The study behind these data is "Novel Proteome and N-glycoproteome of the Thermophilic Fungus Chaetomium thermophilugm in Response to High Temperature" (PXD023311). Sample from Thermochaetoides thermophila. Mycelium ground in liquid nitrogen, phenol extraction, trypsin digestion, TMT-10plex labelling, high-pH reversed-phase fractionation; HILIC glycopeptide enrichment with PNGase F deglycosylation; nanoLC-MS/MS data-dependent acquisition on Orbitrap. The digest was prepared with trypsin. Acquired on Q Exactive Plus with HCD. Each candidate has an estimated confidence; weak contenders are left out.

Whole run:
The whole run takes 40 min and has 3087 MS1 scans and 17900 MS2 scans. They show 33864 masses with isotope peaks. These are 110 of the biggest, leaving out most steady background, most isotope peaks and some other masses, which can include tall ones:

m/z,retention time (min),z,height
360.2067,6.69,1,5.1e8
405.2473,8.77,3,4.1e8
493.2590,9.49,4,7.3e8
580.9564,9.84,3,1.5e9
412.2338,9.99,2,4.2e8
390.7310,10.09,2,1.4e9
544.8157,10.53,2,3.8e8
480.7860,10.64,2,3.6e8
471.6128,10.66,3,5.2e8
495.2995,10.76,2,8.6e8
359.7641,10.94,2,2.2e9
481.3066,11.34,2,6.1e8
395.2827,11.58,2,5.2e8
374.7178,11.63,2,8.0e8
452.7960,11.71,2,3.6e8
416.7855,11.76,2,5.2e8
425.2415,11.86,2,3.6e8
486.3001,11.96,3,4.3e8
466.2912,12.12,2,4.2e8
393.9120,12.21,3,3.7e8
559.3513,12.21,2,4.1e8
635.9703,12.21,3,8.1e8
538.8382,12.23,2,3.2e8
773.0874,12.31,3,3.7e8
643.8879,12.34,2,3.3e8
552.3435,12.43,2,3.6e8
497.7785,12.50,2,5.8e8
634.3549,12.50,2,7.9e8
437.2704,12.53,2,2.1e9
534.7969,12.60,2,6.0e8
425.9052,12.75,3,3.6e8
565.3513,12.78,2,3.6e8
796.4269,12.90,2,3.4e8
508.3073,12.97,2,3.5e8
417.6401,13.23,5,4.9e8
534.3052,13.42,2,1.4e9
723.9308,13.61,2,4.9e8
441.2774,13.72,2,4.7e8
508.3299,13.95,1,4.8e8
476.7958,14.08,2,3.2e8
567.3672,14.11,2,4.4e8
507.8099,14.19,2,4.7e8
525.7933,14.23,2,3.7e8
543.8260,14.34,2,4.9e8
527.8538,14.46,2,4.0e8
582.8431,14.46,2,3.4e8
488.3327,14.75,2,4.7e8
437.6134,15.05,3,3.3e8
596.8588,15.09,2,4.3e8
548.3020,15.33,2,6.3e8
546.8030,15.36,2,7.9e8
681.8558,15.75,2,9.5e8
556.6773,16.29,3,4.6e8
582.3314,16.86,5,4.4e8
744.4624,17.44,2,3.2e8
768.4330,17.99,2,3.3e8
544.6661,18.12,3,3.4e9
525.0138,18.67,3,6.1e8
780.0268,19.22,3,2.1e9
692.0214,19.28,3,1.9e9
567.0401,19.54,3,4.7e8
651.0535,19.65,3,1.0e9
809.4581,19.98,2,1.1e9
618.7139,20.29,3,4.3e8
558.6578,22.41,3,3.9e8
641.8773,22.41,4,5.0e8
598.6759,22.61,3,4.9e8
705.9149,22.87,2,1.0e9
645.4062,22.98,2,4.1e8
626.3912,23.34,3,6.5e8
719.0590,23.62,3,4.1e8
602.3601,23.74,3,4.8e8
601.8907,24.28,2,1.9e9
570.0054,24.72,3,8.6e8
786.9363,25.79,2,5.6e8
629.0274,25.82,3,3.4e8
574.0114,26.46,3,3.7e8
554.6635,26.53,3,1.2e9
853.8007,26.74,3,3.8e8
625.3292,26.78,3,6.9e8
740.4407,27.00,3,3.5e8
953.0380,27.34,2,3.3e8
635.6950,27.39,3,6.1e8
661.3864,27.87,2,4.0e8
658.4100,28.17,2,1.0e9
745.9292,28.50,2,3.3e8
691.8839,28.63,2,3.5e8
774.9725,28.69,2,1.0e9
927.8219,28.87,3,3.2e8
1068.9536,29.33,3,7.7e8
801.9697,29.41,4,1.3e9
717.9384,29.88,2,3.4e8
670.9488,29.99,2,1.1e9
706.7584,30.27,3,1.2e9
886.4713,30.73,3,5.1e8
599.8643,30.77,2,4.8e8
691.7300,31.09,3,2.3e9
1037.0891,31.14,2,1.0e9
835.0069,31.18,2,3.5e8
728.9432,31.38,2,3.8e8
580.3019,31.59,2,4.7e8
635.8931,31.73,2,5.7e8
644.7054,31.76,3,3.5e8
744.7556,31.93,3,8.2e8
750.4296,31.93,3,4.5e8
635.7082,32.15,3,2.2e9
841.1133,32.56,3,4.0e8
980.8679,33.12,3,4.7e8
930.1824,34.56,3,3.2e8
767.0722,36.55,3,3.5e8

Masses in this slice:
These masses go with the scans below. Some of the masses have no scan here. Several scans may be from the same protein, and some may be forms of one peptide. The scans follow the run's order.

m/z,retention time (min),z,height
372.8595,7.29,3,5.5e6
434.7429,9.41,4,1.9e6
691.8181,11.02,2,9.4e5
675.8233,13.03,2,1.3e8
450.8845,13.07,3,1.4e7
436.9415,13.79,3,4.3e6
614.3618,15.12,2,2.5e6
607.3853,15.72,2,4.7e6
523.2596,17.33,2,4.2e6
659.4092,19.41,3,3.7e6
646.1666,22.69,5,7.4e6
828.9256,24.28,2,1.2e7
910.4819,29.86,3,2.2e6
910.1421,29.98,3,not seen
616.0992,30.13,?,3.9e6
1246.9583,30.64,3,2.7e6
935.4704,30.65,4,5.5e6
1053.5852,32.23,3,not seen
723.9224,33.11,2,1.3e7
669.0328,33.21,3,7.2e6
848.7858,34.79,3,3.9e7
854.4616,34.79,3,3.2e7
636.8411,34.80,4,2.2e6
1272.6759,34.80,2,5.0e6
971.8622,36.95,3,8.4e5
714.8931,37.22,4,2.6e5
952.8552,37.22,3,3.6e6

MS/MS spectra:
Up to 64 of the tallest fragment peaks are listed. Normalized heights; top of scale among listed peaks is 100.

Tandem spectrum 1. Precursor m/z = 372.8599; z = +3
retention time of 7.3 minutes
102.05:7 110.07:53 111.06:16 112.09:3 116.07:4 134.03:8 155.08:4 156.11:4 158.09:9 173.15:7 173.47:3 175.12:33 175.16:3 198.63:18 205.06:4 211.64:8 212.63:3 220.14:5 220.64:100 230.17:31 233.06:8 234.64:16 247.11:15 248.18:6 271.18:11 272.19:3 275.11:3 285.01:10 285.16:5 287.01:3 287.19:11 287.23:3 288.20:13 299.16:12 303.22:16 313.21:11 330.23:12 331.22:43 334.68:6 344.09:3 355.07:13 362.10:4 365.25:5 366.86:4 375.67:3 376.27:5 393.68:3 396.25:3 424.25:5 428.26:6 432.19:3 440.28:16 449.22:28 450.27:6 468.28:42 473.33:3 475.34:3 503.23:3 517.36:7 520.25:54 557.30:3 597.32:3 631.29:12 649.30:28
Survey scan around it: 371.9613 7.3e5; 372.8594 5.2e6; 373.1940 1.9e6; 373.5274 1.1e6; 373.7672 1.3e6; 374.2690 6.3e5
Ions assigned: no ion series assigned
Best candidate: unassigned

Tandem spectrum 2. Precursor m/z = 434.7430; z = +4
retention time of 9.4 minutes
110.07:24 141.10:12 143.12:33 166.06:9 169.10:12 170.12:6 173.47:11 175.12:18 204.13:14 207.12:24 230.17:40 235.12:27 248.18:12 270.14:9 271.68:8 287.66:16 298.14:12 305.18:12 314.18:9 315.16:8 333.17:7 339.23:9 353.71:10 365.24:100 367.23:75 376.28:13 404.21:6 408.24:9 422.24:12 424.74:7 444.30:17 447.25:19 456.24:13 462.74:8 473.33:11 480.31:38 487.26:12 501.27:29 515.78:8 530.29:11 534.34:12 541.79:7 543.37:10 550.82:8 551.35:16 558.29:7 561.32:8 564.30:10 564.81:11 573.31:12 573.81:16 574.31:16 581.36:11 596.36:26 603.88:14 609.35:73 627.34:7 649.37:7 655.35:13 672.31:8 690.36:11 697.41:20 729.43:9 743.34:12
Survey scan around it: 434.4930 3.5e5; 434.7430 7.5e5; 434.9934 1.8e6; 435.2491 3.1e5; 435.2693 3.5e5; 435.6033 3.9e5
Ions assigned:
376.28	y1 +K[TMT6plex]
447.25	y5^2
515.78	y6^2 +H
564.30	y7^2 +P
367.23	b1 +[TMT6plex]-H
480.31	b2 +L
609.35	b3 +E
305.18	b3^2
353.71	b4^2 +P
422.24	b5^2 +H
339.23	a1
581.36	a3
110.07	imm(H)
230.17	whole tag
564.81	y7^2 isotope
Best candidate: [TMT6plex]-HLEPHYPAE[Carbamidomethyl]K[TMT6plex]
Confidence: likely, 65%
Alternatives: [TMT6plex]-HLEPH[Carbamidomethyl]YPAEK[TMT6plex] (long shot, 5%); something else (long shot, 30%)

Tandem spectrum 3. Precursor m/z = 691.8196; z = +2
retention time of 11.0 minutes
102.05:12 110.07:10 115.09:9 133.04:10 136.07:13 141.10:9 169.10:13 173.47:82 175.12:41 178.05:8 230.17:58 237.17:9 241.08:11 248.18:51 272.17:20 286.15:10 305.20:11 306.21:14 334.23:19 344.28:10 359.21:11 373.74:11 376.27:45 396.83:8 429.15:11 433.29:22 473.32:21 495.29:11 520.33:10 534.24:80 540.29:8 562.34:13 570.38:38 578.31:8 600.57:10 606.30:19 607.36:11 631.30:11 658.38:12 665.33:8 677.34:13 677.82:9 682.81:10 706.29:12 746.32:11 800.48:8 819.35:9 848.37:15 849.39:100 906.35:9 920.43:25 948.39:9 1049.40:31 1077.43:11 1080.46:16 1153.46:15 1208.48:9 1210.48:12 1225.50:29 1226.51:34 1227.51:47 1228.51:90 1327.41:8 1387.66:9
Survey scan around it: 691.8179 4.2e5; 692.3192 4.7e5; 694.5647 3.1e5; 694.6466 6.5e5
Ions assigned:
175.12	y1 +R
534.24	y4 +AC[Carbamidomethyl]Q
706.29	y6 +GD
848.37	y8 +AA
606.30	b3 +[TMT6plex]-SW[Dioxidation]A
677.34	b4 +A
849.39	b6 +GD
920.43	b7 +A
1080.46	b8 +C[Carbamidomethyl]
286.15	y2-NH3
1049.40	y9-NH3
578.31	a3
682.81	precursor-H2O^2
133.04	imm(C(cam))
230.17	whole tag
Best candidate: [TMT6plex]-SW[Dioxidation]AAGDAC[Carbamidomethyl]QR
Confidence: very likely, 90%
Alternatives: none in contention

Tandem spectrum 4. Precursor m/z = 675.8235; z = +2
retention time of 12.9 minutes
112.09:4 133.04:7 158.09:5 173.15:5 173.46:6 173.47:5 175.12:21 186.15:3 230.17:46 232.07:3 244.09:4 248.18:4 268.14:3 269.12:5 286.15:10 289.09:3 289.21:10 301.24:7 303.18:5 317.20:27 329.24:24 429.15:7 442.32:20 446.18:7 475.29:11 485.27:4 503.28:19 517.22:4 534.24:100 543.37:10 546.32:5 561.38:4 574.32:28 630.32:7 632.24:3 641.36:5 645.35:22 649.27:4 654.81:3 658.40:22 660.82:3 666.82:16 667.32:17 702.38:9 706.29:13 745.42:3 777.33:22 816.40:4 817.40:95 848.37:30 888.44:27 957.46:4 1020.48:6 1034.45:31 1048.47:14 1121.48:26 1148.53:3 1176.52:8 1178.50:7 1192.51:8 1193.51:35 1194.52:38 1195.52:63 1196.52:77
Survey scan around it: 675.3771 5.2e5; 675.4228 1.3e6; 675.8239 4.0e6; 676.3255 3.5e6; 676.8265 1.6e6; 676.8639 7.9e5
Compared with scan 3, the neutral mass is about 31.99 Da lighter. Recurring here: scan 3's y1, y4, y6 and y8. Shifted by that mass: scan 3's b3 to 574.32, b4 to 645.35, b6 to 817.40, b7 to 888.44, b8 to 1048.47.
Ions assigned:
175.12	y1 +R
303.18	y2 +Q
534.24	y4 +AC[Carbamidomethyl]
649.27	y5 +D
706.29	y6 +G
777.33	y7 +A
848.37	y8 +A
1034.45	y9 +W
317.20	b1 +[TMT6plex]-S
503.28	b2 +W
574.32	b3 +A
645.35	b4 +A
702.38	b5 +G
817.40	b6 +D
888.44	b7 +A
1048.47	b8 +C[Carbamidomethyl]
1176.52	b9 +Q
158.09	y1-NH3
286.15	y2-NH3
446.18	y3-NH3
517.22	y4-NH3
632.24	y5-NH3
485.27	b2-H2O
289.21	a1
475.29	a2
546.32	a3
1020.48	a8
1148.53	a9
666.82	precursor-H2O^2
667.32	precursor-NH3^2
232.07	internal-AC[Carbamidomethyl]
244.09	internal-AGD
289.09	internal-C[Carbamidomethyl]Q
112.09	imm(R-NH3)
133.04	imm(C(cam))
230.17	whole tag
Best candidate: [TMT6plex]-SWAAGDAC[Carbamidomethyl]QR
Confidence: near certain, 99%
Alternatives: none in contention

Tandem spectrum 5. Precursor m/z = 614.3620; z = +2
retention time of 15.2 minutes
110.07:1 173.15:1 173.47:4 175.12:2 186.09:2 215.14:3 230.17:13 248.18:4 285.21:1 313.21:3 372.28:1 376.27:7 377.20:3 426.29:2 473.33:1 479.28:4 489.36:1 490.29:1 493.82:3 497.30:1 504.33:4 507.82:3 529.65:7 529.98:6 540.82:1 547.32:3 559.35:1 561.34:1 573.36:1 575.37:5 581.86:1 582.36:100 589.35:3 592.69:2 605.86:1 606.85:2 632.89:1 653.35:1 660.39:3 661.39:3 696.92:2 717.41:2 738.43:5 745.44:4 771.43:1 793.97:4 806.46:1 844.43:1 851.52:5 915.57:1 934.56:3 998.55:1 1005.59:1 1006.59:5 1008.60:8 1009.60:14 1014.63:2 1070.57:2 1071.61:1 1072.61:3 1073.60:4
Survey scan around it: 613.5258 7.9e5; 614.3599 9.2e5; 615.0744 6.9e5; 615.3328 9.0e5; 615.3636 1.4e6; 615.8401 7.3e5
Ions assigned:
376.27	y1 +K[TMT6plex]
504.33	y3 +GA
575.37	y4 +A
738.43	y5 +Y
851.52	y6 +L
377.20	b1 +[TMT6plex]-M[Oxidation]
490.29	b2 +L
653.35	b3 +Y
426.29	b2-CH4SO
589.35	b3-CH4SO
660.39	b4-CH4SO
717.41	b5-CH4SO
582.36	precursor-CH4SO^2
230.17	whole tag
Best candidate: [TMT6plex]-M[Oxidation]LYAGAK[TMT6plex]
Confidence: very likely, 90%
Alternatives: none in contention

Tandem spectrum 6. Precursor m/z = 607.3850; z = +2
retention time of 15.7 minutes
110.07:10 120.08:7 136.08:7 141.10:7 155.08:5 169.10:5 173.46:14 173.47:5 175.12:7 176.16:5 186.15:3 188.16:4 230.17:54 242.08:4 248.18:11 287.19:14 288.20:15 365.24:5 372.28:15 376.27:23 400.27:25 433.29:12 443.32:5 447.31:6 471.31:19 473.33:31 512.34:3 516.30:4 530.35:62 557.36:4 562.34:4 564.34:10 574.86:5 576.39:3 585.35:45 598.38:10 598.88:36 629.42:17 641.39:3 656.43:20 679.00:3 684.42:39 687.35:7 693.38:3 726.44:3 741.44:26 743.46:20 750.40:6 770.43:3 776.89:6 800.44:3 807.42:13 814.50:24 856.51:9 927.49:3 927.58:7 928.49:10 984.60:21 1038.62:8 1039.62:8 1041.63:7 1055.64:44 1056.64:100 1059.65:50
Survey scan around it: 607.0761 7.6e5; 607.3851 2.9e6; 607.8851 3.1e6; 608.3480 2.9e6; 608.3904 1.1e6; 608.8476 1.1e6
Ions assigned:
376.27	y1 +K[TMT6plex]
473.33	y2 +P
530.35	y3 +G
629.42	y4 +V
743.46	y5 +N
814.50	y6 +A
927.58	y7 +L
287.19	b1 +[TMT6plex]-G
400.27	b2 +L
471.31	b3 +A
585.35	b4 +N
684.42	b5 +V
741.44	b6 +G
512.34	y3-H2O
726.44	y5-NH3
372.28	a2
443.32	a3
557.36	a4
656.43	a5
598.38	precursor-H2O^2
598.88	precursor-NH3^2
155.08	internal-GP
230.17	whole tag
Best candidate: [TMT6plex]-GLANVGPK[TMT6plex]
Confidence: near certain, 99%
Alternatives: none in contention

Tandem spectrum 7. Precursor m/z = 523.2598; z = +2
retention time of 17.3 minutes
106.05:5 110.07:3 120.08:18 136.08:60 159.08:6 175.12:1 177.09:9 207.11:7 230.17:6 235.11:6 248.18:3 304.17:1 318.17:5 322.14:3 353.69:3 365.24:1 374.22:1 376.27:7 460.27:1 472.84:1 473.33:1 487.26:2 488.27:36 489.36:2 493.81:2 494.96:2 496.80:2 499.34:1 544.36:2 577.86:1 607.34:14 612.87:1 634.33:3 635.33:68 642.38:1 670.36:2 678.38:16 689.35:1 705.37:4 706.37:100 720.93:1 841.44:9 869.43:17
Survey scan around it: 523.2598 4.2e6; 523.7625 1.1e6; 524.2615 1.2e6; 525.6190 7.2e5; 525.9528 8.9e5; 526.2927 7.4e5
Ions assigned:
106.05	y1 +S
177.09	y2 +A
374.22	b2 +[TMT6plex]-GS
488.27	b3 +N
635.33	b4 +F
706.37	b5 +A
869.43	b6 +Y
159.08	y2-H2O
322.14	y3-H2O
689.35	b5-NH3
460.27	a3
607.34	a4
678.38	a5
841.44	a6
207.11	internal-AY-CO
235.11	internal-AY
120.08	imm(F)
136.08	imm(Y)
230.17	whole tag
Best candidate: [TMT6plex]-GSNFAYAS
Confidence: near certain, 99%
Alternatives: none in contention

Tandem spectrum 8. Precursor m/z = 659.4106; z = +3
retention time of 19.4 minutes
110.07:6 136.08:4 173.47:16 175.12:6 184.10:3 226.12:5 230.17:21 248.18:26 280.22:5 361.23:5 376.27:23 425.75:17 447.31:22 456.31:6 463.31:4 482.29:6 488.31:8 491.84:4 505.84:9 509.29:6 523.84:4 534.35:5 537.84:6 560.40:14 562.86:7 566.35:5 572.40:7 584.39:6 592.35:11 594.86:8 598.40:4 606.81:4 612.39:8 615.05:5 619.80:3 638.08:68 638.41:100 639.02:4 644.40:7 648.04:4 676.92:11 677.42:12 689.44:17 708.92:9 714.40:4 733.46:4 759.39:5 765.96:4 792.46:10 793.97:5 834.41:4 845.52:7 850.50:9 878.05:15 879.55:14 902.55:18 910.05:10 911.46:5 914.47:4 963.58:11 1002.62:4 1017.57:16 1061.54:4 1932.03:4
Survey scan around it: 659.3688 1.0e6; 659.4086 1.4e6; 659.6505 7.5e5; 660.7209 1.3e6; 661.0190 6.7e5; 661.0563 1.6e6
Ions assigned: no ion series assigned
Best candidate: unidentified

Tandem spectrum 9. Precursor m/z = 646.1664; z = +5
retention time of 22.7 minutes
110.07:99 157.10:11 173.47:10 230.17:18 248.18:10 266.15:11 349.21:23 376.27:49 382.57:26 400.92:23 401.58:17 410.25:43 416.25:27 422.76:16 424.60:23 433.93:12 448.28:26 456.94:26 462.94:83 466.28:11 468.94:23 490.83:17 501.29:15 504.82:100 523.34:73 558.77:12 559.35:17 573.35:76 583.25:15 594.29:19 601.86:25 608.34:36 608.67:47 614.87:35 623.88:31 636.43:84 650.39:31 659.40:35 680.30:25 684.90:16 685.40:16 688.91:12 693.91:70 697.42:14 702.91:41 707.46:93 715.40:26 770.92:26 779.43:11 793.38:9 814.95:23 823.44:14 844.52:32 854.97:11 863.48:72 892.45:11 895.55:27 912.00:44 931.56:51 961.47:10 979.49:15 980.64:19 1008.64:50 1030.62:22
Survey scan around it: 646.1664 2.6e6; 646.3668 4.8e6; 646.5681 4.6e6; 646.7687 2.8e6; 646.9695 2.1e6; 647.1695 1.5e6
Ions assigned:
376.27	y1 +K[TMT6plex]
523.34	y2 +F
636.43	y3 +L
707.46	y4 +A
844.52	y5 +H
422.76	y5^2
931.56	y6 +S
466.28	y6^2
1030.62	y7 +V
715.40	y11^2
779.43	y12^2 +Q
814.95	y13^2 +A
863.48	y14^2 +P
912.00	y15^2 +P
608.34	y15^3
697.42	b4
349.21	b4^2
895.55	b6 +VV
448.28	b6^2
1008.64	b7 +I
504.82	b7^2
573.35	b8^2 +H
382.57	b8^3
623.88	b9^2 +T
416.25	b9^3
659.40	b10^2 +A
702.91	b11^2 +S
468.94	b11^3
501.29	b12^3 +P
770.92	y12-NH3^2
854.97	y14-NH3^2
614.87	b9-H2O^2
650.39	b10-H2O^2
693.91	b11-H2O^2
980.64	a7
266.15	internal-PPA
583.25	internal-PAQGND
110.07	imm(H)
230.17	whole tag
608.67	y15^3 isotope
Best candidate: [TMT6plex]-VRPDVVIHTASPPAQGNDIVSHALFK[TMT6plex]
Confidence: near certain, 99%
Alternatives: none in contention

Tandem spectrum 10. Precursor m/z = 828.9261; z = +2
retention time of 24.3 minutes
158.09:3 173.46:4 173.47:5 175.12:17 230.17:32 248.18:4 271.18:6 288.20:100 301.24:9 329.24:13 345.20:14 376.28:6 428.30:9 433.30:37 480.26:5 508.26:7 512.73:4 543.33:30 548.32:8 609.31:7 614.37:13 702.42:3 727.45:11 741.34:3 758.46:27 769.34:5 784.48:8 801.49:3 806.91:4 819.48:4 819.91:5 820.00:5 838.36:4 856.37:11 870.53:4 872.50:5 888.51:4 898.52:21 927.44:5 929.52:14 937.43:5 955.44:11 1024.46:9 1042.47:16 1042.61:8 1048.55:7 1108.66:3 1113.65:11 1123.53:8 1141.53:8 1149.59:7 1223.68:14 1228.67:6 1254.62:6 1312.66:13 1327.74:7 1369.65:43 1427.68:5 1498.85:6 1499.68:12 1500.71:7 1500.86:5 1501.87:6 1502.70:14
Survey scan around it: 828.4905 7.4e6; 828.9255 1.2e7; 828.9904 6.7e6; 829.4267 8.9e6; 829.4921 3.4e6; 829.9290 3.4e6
Ions assigned:
175.12	y1 +R
288.20	y2 +L
702.42	y6
801.49	y7 +V
888.51	y8 +S
1048.55	y9 +C[Carbamidomethyl]
1149.59	y10 +T
1312.66	y11 +Y
345.20	b1 +[TMT6plex]-D
508.26	b2 +Y
609.31	b3 +T
769.34	b4 +C[Carbamidomethyl]
856.37	b5 +S
955.44	b6 +V
1042.47	b7 +S
1141.53	b8 +V
1254.62	b9 +I
1369.65	b10 +D
158.09	y1-NH3
271.18	y2-NH3
838.36	b5-H2O
937.43	b6-H2O
1024.46	b7-H2O
1123.53	b8-H2O
480.26	a2
741.34	a4
927.44	a6
230.17	whole tag
Best candidate: [TMT6plex]-DYTC[Carbamidomethyl]SVSVIDLR
Confidence: near certain, 99%
Alternatives: none in contention

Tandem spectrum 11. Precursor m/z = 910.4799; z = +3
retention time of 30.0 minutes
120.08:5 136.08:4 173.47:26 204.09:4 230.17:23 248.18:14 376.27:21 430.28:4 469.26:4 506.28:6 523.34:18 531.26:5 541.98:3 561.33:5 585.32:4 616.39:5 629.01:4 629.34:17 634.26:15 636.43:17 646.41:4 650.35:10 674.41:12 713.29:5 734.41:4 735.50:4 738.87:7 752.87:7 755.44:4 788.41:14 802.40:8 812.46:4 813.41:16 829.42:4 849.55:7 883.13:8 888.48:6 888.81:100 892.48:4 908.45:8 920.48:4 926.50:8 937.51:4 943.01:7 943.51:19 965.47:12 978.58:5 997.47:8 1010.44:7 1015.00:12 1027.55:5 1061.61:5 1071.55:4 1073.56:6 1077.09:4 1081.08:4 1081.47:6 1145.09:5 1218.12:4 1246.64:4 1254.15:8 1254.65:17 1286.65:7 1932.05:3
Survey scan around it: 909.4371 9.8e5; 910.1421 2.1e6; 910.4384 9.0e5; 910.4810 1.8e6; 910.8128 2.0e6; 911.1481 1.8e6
Ions assigned:
376.27	y1 +K[TMT6plex]
523.34	y2 +F
636.43	y3 +L
735.50	y4 +V
849.55	y5 +N
978.58	y6 +E
506.28	b2 +[TMT6plex]-FE
937.51	b5 +FQR
469.26	b5^2
1254.65	b8 +PYG
752.87	b10^2 +SY
802.40	b11^2 +V
997.47	b14^2 +M[Oxidation]EN
1061.61	y7-CH4SO
920.48	b5-NH3
888.81	precursor-CH4SO^3
120.08	imm(F)
136.08	imm(Y)
230.17	whole tag
Best candidate: [TMT6plex]-FEFQRPYGSYVM[Oxidation]ENVLFK[TMT6plex] selected as M+1
Confidence: near certain, 99%
Alternatives: none in contention

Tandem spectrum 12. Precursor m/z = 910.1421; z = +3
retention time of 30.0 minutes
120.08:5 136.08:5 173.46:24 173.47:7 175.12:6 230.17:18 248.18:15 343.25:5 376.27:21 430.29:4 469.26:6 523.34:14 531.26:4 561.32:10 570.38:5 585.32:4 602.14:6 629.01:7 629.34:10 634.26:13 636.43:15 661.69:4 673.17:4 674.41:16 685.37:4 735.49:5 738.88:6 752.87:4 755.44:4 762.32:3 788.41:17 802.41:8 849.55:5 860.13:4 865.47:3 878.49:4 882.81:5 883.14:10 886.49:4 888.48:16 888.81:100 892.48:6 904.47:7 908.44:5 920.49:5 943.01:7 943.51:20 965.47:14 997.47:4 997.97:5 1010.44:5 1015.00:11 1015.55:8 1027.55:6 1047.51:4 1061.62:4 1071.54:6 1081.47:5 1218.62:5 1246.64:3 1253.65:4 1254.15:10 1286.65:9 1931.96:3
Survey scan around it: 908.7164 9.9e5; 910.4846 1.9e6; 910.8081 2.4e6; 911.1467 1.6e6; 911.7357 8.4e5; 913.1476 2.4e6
Ions assigned:
376.27	y1 +K[TMT6plex]
523.34	y2 +F
636.43	y3 +L
735.49	y4 +V
469.26	b5^2
752.87	b10^2
802.41	b11^2 +V
997.47	b14^2 +M[Oxidation]EN
1061.62	y7-CH4SO
685.37	y9-H2O^2
888.81	precursor-CH4SO^3
904.47	precursor-NH3^3
120.08	imm(F)
136.08	imm(Y)
230.17	whole tag
997.97	b14^2 isotope
Best candidate: [TMT6plex]-FEFQRPYGSYVM[Oxidation]ENVLFK[TMT6plex]
Confidence: very likely, 90%
Alternatives: none in contention

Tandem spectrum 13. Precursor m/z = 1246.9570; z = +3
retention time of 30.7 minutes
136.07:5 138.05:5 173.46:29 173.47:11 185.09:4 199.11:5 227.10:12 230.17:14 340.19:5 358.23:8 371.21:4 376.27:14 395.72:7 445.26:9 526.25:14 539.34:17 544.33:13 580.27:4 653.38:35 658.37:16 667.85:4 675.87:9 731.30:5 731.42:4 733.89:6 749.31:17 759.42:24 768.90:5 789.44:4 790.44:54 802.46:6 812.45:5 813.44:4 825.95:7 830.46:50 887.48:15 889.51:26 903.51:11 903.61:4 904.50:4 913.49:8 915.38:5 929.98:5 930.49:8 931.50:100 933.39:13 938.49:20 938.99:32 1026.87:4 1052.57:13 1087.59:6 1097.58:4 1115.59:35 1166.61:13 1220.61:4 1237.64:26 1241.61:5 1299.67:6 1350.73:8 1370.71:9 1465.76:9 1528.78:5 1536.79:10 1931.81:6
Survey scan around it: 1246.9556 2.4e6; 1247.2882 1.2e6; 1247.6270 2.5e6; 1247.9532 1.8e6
Ions assigned:
376.27	y1 +K[TMT6plex]
539.34	y2 +Y
653.38	y3 +N
790.44	y4 +H
395.72	y4^2
889.51	y5 +V
1052.57	y6 +Y
1166.61	y7 +N
1237.64	y8 +A
1350.73	y9 +I
675.87	y9^2
1465.76	y10 +D
1536.79	y11 +A
768.90	y11^2
938.49	y14^2 +PEI
358.23	b1 +[TMT6plex]-Q
445.26	b2 +S
544.33	b3 +V
658.37	b4 +N
759.42	b5 +T
830.46	b6 +A
931.50	b7 +T
1115.59	b9 +PS
1299.67	b11 +PS
1370.71	b12 +A
1528.78	b14 +GT
929.98	y14-NH3^2
812.45	b6-H2O
913.49	b7-H2O
1097.58	b9-H2O
731.42	a5
802.46	a6
903.51	a7
1087.59	a9
185.09	internal-PS
199.11	internal-TP
227.10	internal-PE
340.19	internal-PEI
526.25	internal-PEIAD
136.07	imm(Y)
230.17	whole tag
930.49	y14-NH3^2 isotope
938.99	y14^2 isotope
Best candidate: [TMT6plex]-QSVNTATPSPSAGTGYDPEIADIANYVHNYK[TMT6plex]
Confidence: near certain, 99%
Alternatives: none in contention

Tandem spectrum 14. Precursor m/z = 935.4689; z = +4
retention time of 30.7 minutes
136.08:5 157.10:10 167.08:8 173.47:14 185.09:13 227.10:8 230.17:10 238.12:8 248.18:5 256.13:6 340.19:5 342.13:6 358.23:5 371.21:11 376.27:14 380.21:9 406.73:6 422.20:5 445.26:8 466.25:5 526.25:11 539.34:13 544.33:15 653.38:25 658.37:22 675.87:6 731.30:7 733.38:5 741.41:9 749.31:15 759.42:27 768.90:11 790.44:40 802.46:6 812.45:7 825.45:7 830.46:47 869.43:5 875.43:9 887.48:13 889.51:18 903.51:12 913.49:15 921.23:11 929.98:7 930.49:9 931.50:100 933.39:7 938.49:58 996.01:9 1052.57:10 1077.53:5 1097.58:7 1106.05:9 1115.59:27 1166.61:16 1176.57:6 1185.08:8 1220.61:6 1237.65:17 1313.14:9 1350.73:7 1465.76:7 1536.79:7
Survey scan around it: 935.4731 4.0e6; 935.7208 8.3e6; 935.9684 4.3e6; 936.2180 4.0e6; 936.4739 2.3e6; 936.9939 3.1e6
The same neutral mass as scan 13, at another charge and at about the same time. The peaks in common include that scan's y7, y8, y9, y9^2, y10, y11, y11^2 and y14^2.
Ions assigned:
376.27	y1 +K[TMT6plex]
539.34	y2 +Y
653.38	y3 +N
790.44	y4 +H
889.51	y5 +V
1052.57	y6 +Y
1166.61	y7 +N
1237.65	y8 +A
1350.73	y9 +I
675.87	y9^2
1465.76	y10 +D
733.38	y10^2
1536.79	y11 +A
768.90	y11^2
825.45	y12^2 +I
938.49	y14^2 +PE
996.01	y15^2 +D
1077.53	y16^2 +Y
1106.05	y17^2 +G
1185.08	y19^2 +GT
1220.61	y20^2 +A
875.43	y22^3 +PS
358.23	b1 +[TMT6plex]-Q
445.26	b2 +S
544.33	b3 +V
658.37	b4 +N
759.42	b5 +T
830.46	b6 +A
931.50	b7 +T
1115.59	b9 +PS
929.98	y14-NH3^2
1176.57	y19-NH3^2
741.41	b5-H2O
812.45	b6-H2O
913.49	b7-H2O
1097.58	b9-H2O
802.46	a6
903.51	a7
157.10	internal-PS-CO
167.08	internal-PS-H2O
185.09	internal-PS
227.10	internal-PE
238.12	internal-PSA-H2O
256.13	internal-PSA
340.19	internal-PEI
342.13	internal-DPE
526.25	internal-PEIAD
136.08	imm(Y)
230.17	whole tag
930.49	y14-NH3^2 isotope
Best candidate: [TMT6plex]-QSVNTATPSPSAGTGYDPEIADIANYVHNYK[TMT6plex]
Confidence: near certain, 99%
Alternatives: none in contention

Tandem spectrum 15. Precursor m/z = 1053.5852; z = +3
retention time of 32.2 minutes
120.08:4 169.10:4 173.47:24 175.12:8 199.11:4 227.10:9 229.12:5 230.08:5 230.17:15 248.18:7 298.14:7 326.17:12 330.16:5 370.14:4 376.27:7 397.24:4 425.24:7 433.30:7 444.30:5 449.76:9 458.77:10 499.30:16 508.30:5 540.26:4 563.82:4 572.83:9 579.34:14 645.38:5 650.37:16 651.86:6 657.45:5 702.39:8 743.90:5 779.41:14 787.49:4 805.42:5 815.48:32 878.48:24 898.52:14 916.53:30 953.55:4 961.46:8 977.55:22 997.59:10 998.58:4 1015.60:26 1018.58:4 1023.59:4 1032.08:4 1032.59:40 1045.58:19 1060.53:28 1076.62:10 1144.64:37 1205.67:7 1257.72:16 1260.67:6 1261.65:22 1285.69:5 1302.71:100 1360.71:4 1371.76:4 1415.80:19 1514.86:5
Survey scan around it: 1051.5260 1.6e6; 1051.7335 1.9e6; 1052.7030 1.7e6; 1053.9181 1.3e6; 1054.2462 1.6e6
Ions assigned:
175.12	y1 +R
579.34	y5
650.37	y6 +A
779.41	y7 +E
878.48	y8 +V
977.55	y9 +V
1076.62	y10 +V
1205.67	y11 +E
1302.71	y12 +P
651.86	y12^2
1415.80	y13 +L
1514.86	y14 +V
444.30	b2 +[TMT6plex]-TI
645.38	b4 +SN
702.39	b5 +G
815.48	b6 +L
916.53	b7 +T
1015.60	b8 +V
1144.64	b9 +E
1257.72	b10 +L
1371.76	b11 +N
1285.69	y12-NH3
898.52	b7-H2O
997.59	b8-H2O
998.58	b8-NH3
787.49	a6
169.10	internal-AP
199.11	internal-PE-CO
227.10	internal-PE
229.12	internal-VE
230.08	internal-ND
298.14	internal-EAP
326.17	internal-PEV
330.16	internal-TVE
425.24	internal-PEVV
230.17	whole tag
Best candidate: [TMT6plex]-TISNGLTVELNDGTVLPEVVVEAPLGHR
Confidence: very likely, 90%
Alternatives: none in contention

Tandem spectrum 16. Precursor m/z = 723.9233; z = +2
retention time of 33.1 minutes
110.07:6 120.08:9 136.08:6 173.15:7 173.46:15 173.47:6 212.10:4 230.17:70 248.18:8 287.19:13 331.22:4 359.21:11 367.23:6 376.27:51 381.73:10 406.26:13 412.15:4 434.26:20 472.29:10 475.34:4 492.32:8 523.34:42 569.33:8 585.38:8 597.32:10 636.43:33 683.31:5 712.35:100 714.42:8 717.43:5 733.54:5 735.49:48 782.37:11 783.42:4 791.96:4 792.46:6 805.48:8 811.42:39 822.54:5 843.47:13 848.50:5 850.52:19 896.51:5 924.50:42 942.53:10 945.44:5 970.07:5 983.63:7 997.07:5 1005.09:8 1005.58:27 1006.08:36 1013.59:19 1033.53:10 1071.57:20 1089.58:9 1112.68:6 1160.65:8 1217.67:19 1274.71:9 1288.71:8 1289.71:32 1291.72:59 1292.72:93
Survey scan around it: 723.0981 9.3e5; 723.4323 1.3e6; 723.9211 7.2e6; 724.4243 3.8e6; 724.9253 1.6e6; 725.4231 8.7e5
Ions assigned:
376.27	y1 +K[TMT6plex]
523.34	y2 +F
636.43	y3 +L
735.49	y4 +V
850.52	y5 +D
1013.59	y6 +Y
1160.65	y7 +F
287.19	b1 +[TMT6plex]-G
434.26	b2 +F
597.32	b3 +Y
712.35	b4 +D
811.42	b5 +V
924.50	b6 +L
1071.57	b7 +F
406.26	a2
569.33	a3
783.42	a5
120.08	imm(F)
136.08	imm(Y)
230.17	whole tag
Best candidate: [TMT6plex]-GFYDVLFK[TMT6plex]
Confidence: near certain, 99%
Alternatives: none in contention

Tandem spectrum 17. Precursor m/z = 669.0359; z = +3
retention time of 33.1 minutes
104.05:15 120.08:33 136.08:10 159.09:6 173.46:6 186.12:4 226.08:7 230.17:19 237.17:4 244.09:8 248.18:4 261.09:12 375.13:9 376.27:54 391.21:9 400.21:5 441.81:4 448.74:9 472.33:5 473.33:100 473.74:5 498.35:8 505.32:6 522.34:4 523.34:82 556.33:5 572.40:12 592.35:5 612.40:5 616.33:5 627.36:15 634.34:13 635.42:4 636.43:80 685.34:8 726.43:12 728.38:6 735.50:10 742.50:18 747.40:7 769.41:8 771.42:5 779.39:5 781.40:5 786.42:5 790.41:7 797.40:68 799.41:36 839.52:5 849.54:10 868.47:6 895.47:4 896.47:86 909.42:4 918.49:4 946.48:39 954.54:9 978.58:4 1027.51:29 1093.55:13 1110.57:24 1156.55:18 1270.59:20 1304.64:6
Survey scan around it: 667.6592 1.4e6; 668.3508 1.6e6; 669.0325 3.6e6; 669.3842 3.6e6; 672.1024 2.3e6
Compared with scan 12, this peptide measures about 723.32 Da lighter. Recurring here: that scan's y1, y2, y3 and y4.
Ions assigned:
376.27	y1 +K[TMT6plex]
523.34	y2 +F
636.43	y3 +L
735.50	y4 +V
849.54	y5 +N
978.58	y6 +E
634.34	b4
797.40	b5 +Y
896.47	b6 +V
1027.51	b7 +M
1156.55	b8 +E
1270.59	b9 +N
616.33	b4-H2O
779.39	b5-H2O
769.41	a5
868.47	a6
226.08	internal-EN-H2O
244.09	internal-EN
261.09	internal-ME
375.13	internal-MEN
104.05	imm(M)
120.08	imm(F)
136.08	imm(Y)
230.17	whole tag
Best candidate: [TMT6plex]-PYGSYVMENVLFK[TMT6plex]
Confidence: near certain, 99%
Alternatives: none in contention

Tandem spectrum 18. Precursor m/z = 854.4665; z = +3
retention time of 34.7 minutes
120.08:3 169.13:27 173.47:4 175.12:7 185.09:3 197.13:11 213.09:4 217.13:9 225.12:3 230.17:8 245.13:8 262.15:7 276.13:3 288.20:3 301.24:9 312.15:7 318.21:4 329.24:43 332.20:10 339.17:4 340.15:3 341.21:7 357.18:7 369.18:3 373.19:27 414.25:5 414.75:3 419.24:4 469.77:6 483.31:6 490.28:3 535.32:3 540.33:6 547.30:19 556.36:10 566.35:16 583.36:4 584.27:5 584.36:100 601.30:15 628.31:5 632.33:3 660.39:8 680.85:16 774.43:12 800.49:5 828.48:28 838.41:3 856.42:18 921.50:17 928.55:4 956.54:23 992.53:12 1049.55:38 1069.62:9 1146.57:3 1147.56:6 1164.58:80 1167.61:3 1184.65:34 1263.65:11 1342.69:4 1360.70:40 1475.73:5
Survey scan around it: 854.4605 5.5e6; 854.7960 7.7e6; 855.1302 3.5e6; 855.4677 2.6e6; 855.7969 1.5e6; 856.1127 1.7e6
Ions assigned:
175.12	y1 +R
288.20	y2 +I
419.24	y3 +M
490.28	y4 +A
547.30	y5 +G
660.39	y6 +I
774.43	y7 +N
921.50	y8 +F
992.53	y9 +A
1049.55	y10 +G
329.24	b1 +[TMT6plex]-V
483.31	b3 +PG
584.36	b4 +T
828.48	b6 +PF
956.54	b7 +Q
1069.62	b8 +L
1184.65	b9 +D
1146.57	y11-NH3
566.35	b4-H2O
301.24	a1
556.36	a4
800.49	a6
928.55	a7
217.13	internal-PF-CO
245.13	internal-PF
276.13	internal-FQ
357.18	internal-QLD
373.19	internal-PFQ
601.30	internal-PFQLD
628.31	internal-PGTPFQ
120.08	imm(F)
230.17	whole tag
Best candidate: [TMT6plex]-VPGTPFQLDP[Oxidation]VNGAFNIGAMIR selected as M+2
Confidence: very likely, 90%
Alternatives: none in contention

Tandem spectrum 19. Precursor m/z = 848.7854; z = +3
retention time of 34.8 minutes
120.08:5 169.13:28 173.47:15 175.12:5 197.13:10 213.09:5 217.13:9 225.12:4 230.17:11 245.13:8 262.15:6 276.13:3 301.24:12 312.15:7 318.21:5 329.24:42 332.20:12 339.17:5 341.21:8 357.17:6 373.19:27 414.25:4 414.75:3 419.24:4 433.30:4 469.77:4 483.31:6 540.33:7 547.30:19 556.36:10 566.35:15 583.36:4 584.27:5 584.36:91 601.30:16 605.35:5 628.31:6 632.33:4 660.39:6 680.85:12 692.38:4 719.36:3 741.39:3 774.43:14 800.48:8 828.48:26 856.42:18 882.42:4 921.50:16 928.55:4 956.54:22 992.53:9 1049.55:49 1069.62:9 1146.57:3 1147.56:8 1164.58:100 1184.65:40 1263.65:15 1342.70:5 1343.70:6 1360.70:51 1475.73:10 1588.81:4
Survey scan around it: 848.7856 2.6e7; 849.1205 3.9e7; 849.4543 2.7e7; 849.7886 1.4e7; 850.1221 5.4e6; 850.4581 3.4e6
Ions assigned:
175.12	y1 +R
419.24	y3 +MI
547.30	y5 +GA
660.39	y6 +I
774.43	y7 +N
921.50	y8 +F
992.53	y9 +A
1049.55	y10 +G
1164.58	y11 +N[Deamidated]
1263.65	y12 +V
632.33	y12^2
1360.70	y13 +P
680.85	y13^2
1475.73	y14 +D
1588.81	y15 +L
329.24	b1 +[TMT6plex]-V
483.31	b3 +PG
584.36	b4 +T
828.48	b6 +PF
956.54	b7 +Q
1069.62	b8 +L
1184.65	b9 +D
1147.56	y11-NH3
566.35	b4-H2O
301.24	a1
556.36	a4
800.48	a6
928.55	a7
169.13	internal-PV-CO
197.13	internal-PV
213.09	internal-DP
217.13	internal-PF-CO
245.13	internal-PF
276.13	internal-FQ
312.15	internal-DPV
357.17	internal-QLD
373.19	internal-PFQ
601.30	internal-PFQLD
628.31	internal-PGTPFQ
120.08	imm(F)
230.17	whole tag
Best candidate: [TMT6plex]-VPGTPFQLDPVN[Deamidated]GAFNIGAMIR
Confidence: near certain, 99%
Alternatives: none in contention

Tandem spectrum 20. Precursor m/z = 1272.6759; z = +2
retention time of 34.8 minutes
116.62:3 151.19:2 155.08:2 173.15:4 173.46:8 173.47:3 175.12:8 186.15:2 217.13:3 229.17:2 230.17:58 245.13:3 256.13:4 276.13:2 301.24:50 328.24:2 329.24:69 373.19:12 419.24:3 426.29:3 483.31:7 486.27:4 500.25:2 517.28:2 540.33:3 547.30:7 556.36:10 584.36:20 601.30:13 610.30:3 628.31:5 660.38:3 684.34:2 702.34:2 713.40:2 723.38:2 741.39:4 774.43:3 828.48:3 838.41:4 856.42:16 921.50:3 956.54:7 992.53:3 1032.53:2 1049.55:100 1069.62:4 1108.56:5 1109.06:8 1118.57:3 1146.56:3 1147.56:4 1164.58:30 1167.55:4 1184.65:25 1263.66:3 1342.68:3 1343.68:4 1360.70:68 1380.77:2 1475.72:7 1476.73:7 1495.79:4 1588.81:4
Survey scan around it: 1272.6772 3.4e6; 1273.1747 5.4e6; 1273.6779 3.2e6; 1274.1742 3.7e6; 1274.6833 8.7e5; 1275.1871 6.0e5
Same neutral mass as scan 19, in a different charge state and at about the same time. Recurring here: that scan's y8, y9, y10, y11, y12, y13, y14 and y15.
Ions assigned:
175.12	y1 +R
419.24	y3 +MI
547.30	y5 +GA
660.38	y6 +I
774.43	y7 +N
921.50	y8 +F
992.53	y9 +A
1049.55	y10 +G
1164.58	y11 +N[Deamidated]
1263.66	y12 +V
1360.70	y13 +P
1475.72	y14 +D
1588.81	y15 +L
1108.56	y21^2
329.24	b1 +[TMT6plex]-V
426.29	b2 +P
483.31	b3 +G
584.36	b4 +T
828.48	b6 +PF
956.54	b7 +Q
1069.62	b8 +L
1184.65	b9 +D
1380.77	b11 +PV
1495.79	b12 +N[Deamidated]
1032.53	y10-NH3
1147.56	y11-NH3
1343.68	y13-NH3
301.24	a1
556.36	a4
155.08	internal-PG
217.13	internal-PF-CO
245.13	internal-PF
256.13	internal-PGT
276.13	internal-FQ
373.19	internal-PFQ
486.27	internal-PFQL
500.25	internal-PGTPF
601.30	internal-PFQLD
628.31	internal-PGTPFQ
230.17	whole tag
1109.06	y21^2 isotope
1476.73	y14 isotope
Best candidate: [TMT6plex]-VPGTPFQLDPVN[Deamidated]GAFNIGAMIR
Confidence: near certain, 99%
Alternatives: none in contention

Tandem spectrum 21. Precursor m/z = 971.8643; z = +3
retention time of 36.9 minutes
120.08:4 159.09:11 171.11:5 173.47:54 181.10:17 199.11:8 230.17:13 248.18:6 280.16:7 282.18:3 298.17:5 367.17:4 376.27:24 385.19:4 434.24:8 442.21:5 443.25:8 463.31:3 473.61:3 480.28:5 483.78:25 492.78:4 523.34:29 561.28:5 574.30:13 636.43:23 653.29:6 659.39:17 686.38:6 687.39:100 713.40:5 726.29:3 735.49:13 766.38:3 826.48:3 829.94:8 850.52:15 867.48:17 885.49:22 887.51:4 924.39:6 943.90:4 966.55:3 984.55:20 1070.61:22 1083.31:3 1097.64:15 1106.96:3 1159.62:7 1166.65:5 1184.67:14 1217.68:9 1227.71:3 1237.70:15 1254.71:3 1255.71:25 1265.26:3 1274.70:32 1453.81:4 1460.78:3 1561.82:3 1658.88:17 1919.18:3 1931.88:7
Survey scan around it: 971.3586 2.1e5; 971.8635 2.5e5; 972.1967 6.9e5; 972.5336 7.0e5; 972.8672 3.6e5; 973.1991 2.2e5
Ions assigned:
376.27	y1 +K[TMT6plex]
523.34	y2 +F
636.43	y3 +L
735.49	y4 +V
1070.61	y6 +YD[Carbamidomethyl]
1217.68	y7 +F
1274.70	y8 +G
1460.78	y9 +W
1561.82	y10 +T
1658.88	y11 +P
829.94	y11^2
574.30	b4
687.39	b5 +I
885.49	b7 +PT
984.55	b8 +V
1097.64	b9 +L
1184.67	b10 +S
1255.71	b11 +A
1453.81	b13 +PT
867.48	b7-H2O
966.55	b8-H2O
1166.65	b10-H2O
1237.70	b11-H2O
659.39	a5
1227.71	a11
171.11	internal-GI
181.10	internal-PT-H2O
199.11	internal-PT
280.16	internal-PTV-H2O
298.17	internal-PTV
367.17	internal-PTW-H2O
385.19	internal-PTW
442.21	internal-PTWG
120.08	imm(F)
159.09	imm(W)
230.17	whole tag
Best candidate: [TMT6plex]-GETGIPTVLSAPTWGFYD[Carbamidomethyl]VLFK[TMT6plex]
Confidence: toss-up, 40%
Alternatives: something else (toss-up, 60%)

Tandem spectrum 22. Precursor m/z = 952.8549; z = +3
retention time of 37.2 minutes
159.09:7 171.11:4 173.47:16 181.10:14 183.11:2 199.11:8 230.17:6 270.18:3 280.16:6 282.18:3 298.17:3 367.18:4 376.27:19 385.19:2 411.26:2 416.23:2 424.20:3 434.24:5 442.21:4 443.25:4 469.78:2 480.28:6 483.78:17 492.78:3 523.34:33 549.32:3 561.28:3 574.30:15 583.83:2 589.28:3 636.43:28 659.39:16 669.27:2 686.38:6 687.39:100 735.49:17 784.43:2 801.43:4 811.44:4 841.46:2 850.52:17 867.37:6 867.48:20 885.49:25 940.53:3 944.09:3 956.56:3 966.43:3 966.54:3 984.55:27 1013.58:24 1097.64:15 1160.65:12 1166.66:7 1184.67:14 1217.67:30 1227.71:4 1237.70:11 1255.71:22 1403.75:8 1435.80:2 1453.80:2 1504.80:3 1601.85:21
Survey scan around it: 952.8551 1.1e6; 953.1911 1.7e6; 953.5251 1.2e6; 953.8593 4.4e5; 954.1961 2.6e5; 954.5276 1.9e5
Compared with scan 16, this peptide measures about 1409.71 Da heavier. The peaks in common include that scan's y1, y2, y3, y4, y5, y6 and y7.
Ions assigned:
376.27	y1 +K[TMT6plex]
523.34	y2 +F
636.43	y3 +L
735.49	y4 +V
850.52	y5 +D
1013.58	y6 +Y
1160.65	y7 +F
1217.67	y8 +G
1403.75	y9 +W
1504.80	y10 +T
1601.85	y11 +P
801.43	y11^2
416.23	b2 +[TMT6plex]-GE
574.30	b4 +TG
687.39	b5 +I
784.43	b6 +P
885.49	b7 +T
984.55	b8 +V
1097.64	b9 +L
1184.67	b10 +S
1255.71	b11 +A
1453.80	b13 +PT
867.48	b7-H2O
966.54	b8-H2O
1166.66	b10-H2O
1237.70	b11-H2O
1435.80	b13-H2O
659.39	a5
956.56	a8
1227.71	a11
171.11	internal-GI
181.10	internal-PT-H2O
199.11	internal-PT
280.16	internal-PTV-H2O
298.17	internal-PTV
367.18	internal-PTW-H2O
385.19	internal-PTW
411.26	internal-IPTV
442.21	internal-PTWG
589.28	internal-PTWGF
159.09	imm(W)
230.17	whole tag
Best candidate: [TMT6plex]-GETGIPTVLSAPTWGFYDVLFK[TMT6plex]
Confidence: near certain, 99%
Alternatives: none in contention

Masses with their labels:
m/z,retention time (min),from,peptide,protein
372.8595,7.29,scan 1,unknown,-
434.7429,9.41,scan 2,[TMT6plex]-HLEPHYPAE[Carbamidomethyl]K[TMT6plex] (uncertain),"2-methylcitrate dehydratase-like protein (G0S1D1), if the peptide is right"
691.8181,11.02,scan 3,[TMT6plex]-SW[Dioxidation]AAGDAC[Carbamidomethyl]QR,2-methylcitrate dehydratase-like protein (G0S1D1)
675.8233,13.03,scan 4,[TMT6plex]-SWAAGDAC[Carbamidomethyl]QR,2-methylcitrate dehydratase-like protein (G0S1D1)
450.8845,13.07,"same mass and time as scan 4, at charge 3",[TMT6plex]-SWAAGDAC[Carbamidomethyl]QR,2-methylcitrate dehydratase-like protein (G0S1D1)
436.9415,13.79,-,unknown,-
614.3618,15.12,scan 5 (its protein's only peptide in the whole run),[TMT6plex]-M[Oxidation]LYAGAK[TMT6plex],ADF-H domain-containing protein (G0S3W1) (rests on one peptide)
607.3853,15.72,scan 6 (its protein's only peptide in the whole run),[TMT6plex]-GLANVGPK[TMT6plex],Transcription initiation factor TFIIE (Alpha subunit)-like protein (G0SGH4) (rests on one peptide)
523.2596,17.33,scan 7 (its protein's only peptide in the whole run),[TMT6plex]-GSNFAYAS,Importin N-terminal domain-containing protein (G0S4E1) (rests on one peptide)
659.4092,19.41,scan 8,unknown,-
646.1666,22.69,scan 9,[TMT6plex]-VRPDVVIHTASPPAQGNDIVSHALFK[TMT6plex],"Sterol-4-alpha-carboxylate 3-dehydrogenase ERG26, decarboxylating (G0S0C5)"
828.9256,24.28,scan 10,[TMT6plex]-DYTC[Carbamidomethyl]SVSVIDLR,"Sterol-4-alpha-carboxylate 3-dehydrogenase ERG26, decarboxylating (G0S0C5)"
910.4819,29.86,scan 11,[TMT6plex]-FEFQRPYGSYVM[Oxidation]ENVLFK[TMT6plex] selected as M+1,2-methylcitrate dehydratase-like protein (G0S1D1)
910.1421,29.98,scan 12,[TMT6plex]-FEFQRPYGSYVM[Oxidation]ENVLFK[TMT6plex],2-methylcitrate dehydratase-like protein (G0S1D1)
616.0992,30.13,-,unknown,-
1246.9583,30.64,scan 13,[TMT6plex]-QSVNTATPSPSAGTGYDPEIADIANYVHNYK[TMT6plex],2-methylcitrate dehydratase-like protein (G0S1D1)
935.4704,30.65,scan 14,[TMT6plex]-QSVNTATPSPSAGTGYDPEIADIANYVHNYK[TMT6plex],2-methylcitrate dehydratase-like protein (G0S1D1)
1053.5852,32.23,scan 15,[TMT6plex]-TISNGLTVELNDGTVLPEVVVEAPLGHR,2-methylcitrate dehydratase-like protein (G0S1D1)
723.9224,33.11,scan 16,[TMT6plex]-GFYDVLFK[TMT6plex],2-methylcitrate dehydratase-like protein (G0S1D1)
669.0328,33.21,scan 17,[TMT6plex]-PYGSYVMENVLFK[TMT6plex],2-methylcitrate dehydratase-like protein (G0S1D1)
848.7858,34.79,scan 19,[TMT6plex]-VPGTPFQLDPVN[Deamidated]GAFNIGAMIR,2-methylcitrate dehydratase-like protein (G0S1D1)
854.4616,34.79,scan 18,[TMT6plex]-VPGTPFQLDP[Oxidation]VNGAFNIGAMIR selected as M+2,2-methylcitrate dehydratase-like protein (G0S1D1)
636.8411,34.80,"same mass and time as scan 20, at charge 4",[TMT6plex]-VPGTPFQLDPVN[Deamidated]GAFNIGAMIR,2-methylcitrate dehydratase-like protein (G0S1D1)
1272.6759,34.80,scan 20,[TMT6plex]-VPGTPFQLDPVN[Deamidated]GAFNIGAMIR,2-methylcitrate dehydratase-like protein (G0S1D1)
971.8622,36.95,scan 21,[TMT6plex]-GETGIPTVLSAPTWGFYD[Carbamidomethyl]VLFK[TMT6plex] (only a guess),"2-methylcitrate dehydratase-like protein (G0S1D1), if the peptide is right"
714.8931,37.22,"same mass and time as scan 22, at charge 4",[TMT6plex]-GETGIPTVLSAPTWGFYDVLFK[TMT6plex],2-methylcitrate dehydratase-like protein (G0S1D1)
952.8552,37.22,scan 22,[TMT6plex]-GETGIPTVLSAPTWGFYDVLFK[TMT6plex],2-methylcitrate dehydratase-like protein (G0S1D1)

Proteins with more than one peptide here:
- Scans 3, 4, 11, 12, 13, 14, 15, 16, 17, 18, 19, 20 and 22: 8 peptides of 2-methylcitrate dehydratase-like protein (CTHT_0013170, G0S1D1, Chaetomium thermophilum). These scans cover residues 66-96, 145-166, 295-304, 315-336, 340-357 and 478-505 of its 566 residues. Scans 2 and 21 may belong here too.
- Scans 9 and 10: 2 peptides of Sterol-4-alpha-carboxylate 3-dehydrogenase ERG26, decarboxylating (CTHT_0009530, G0S0C5, Chaetomium thermophilum). These scans cover residues 32-43 and 75-100 of its 374 residues.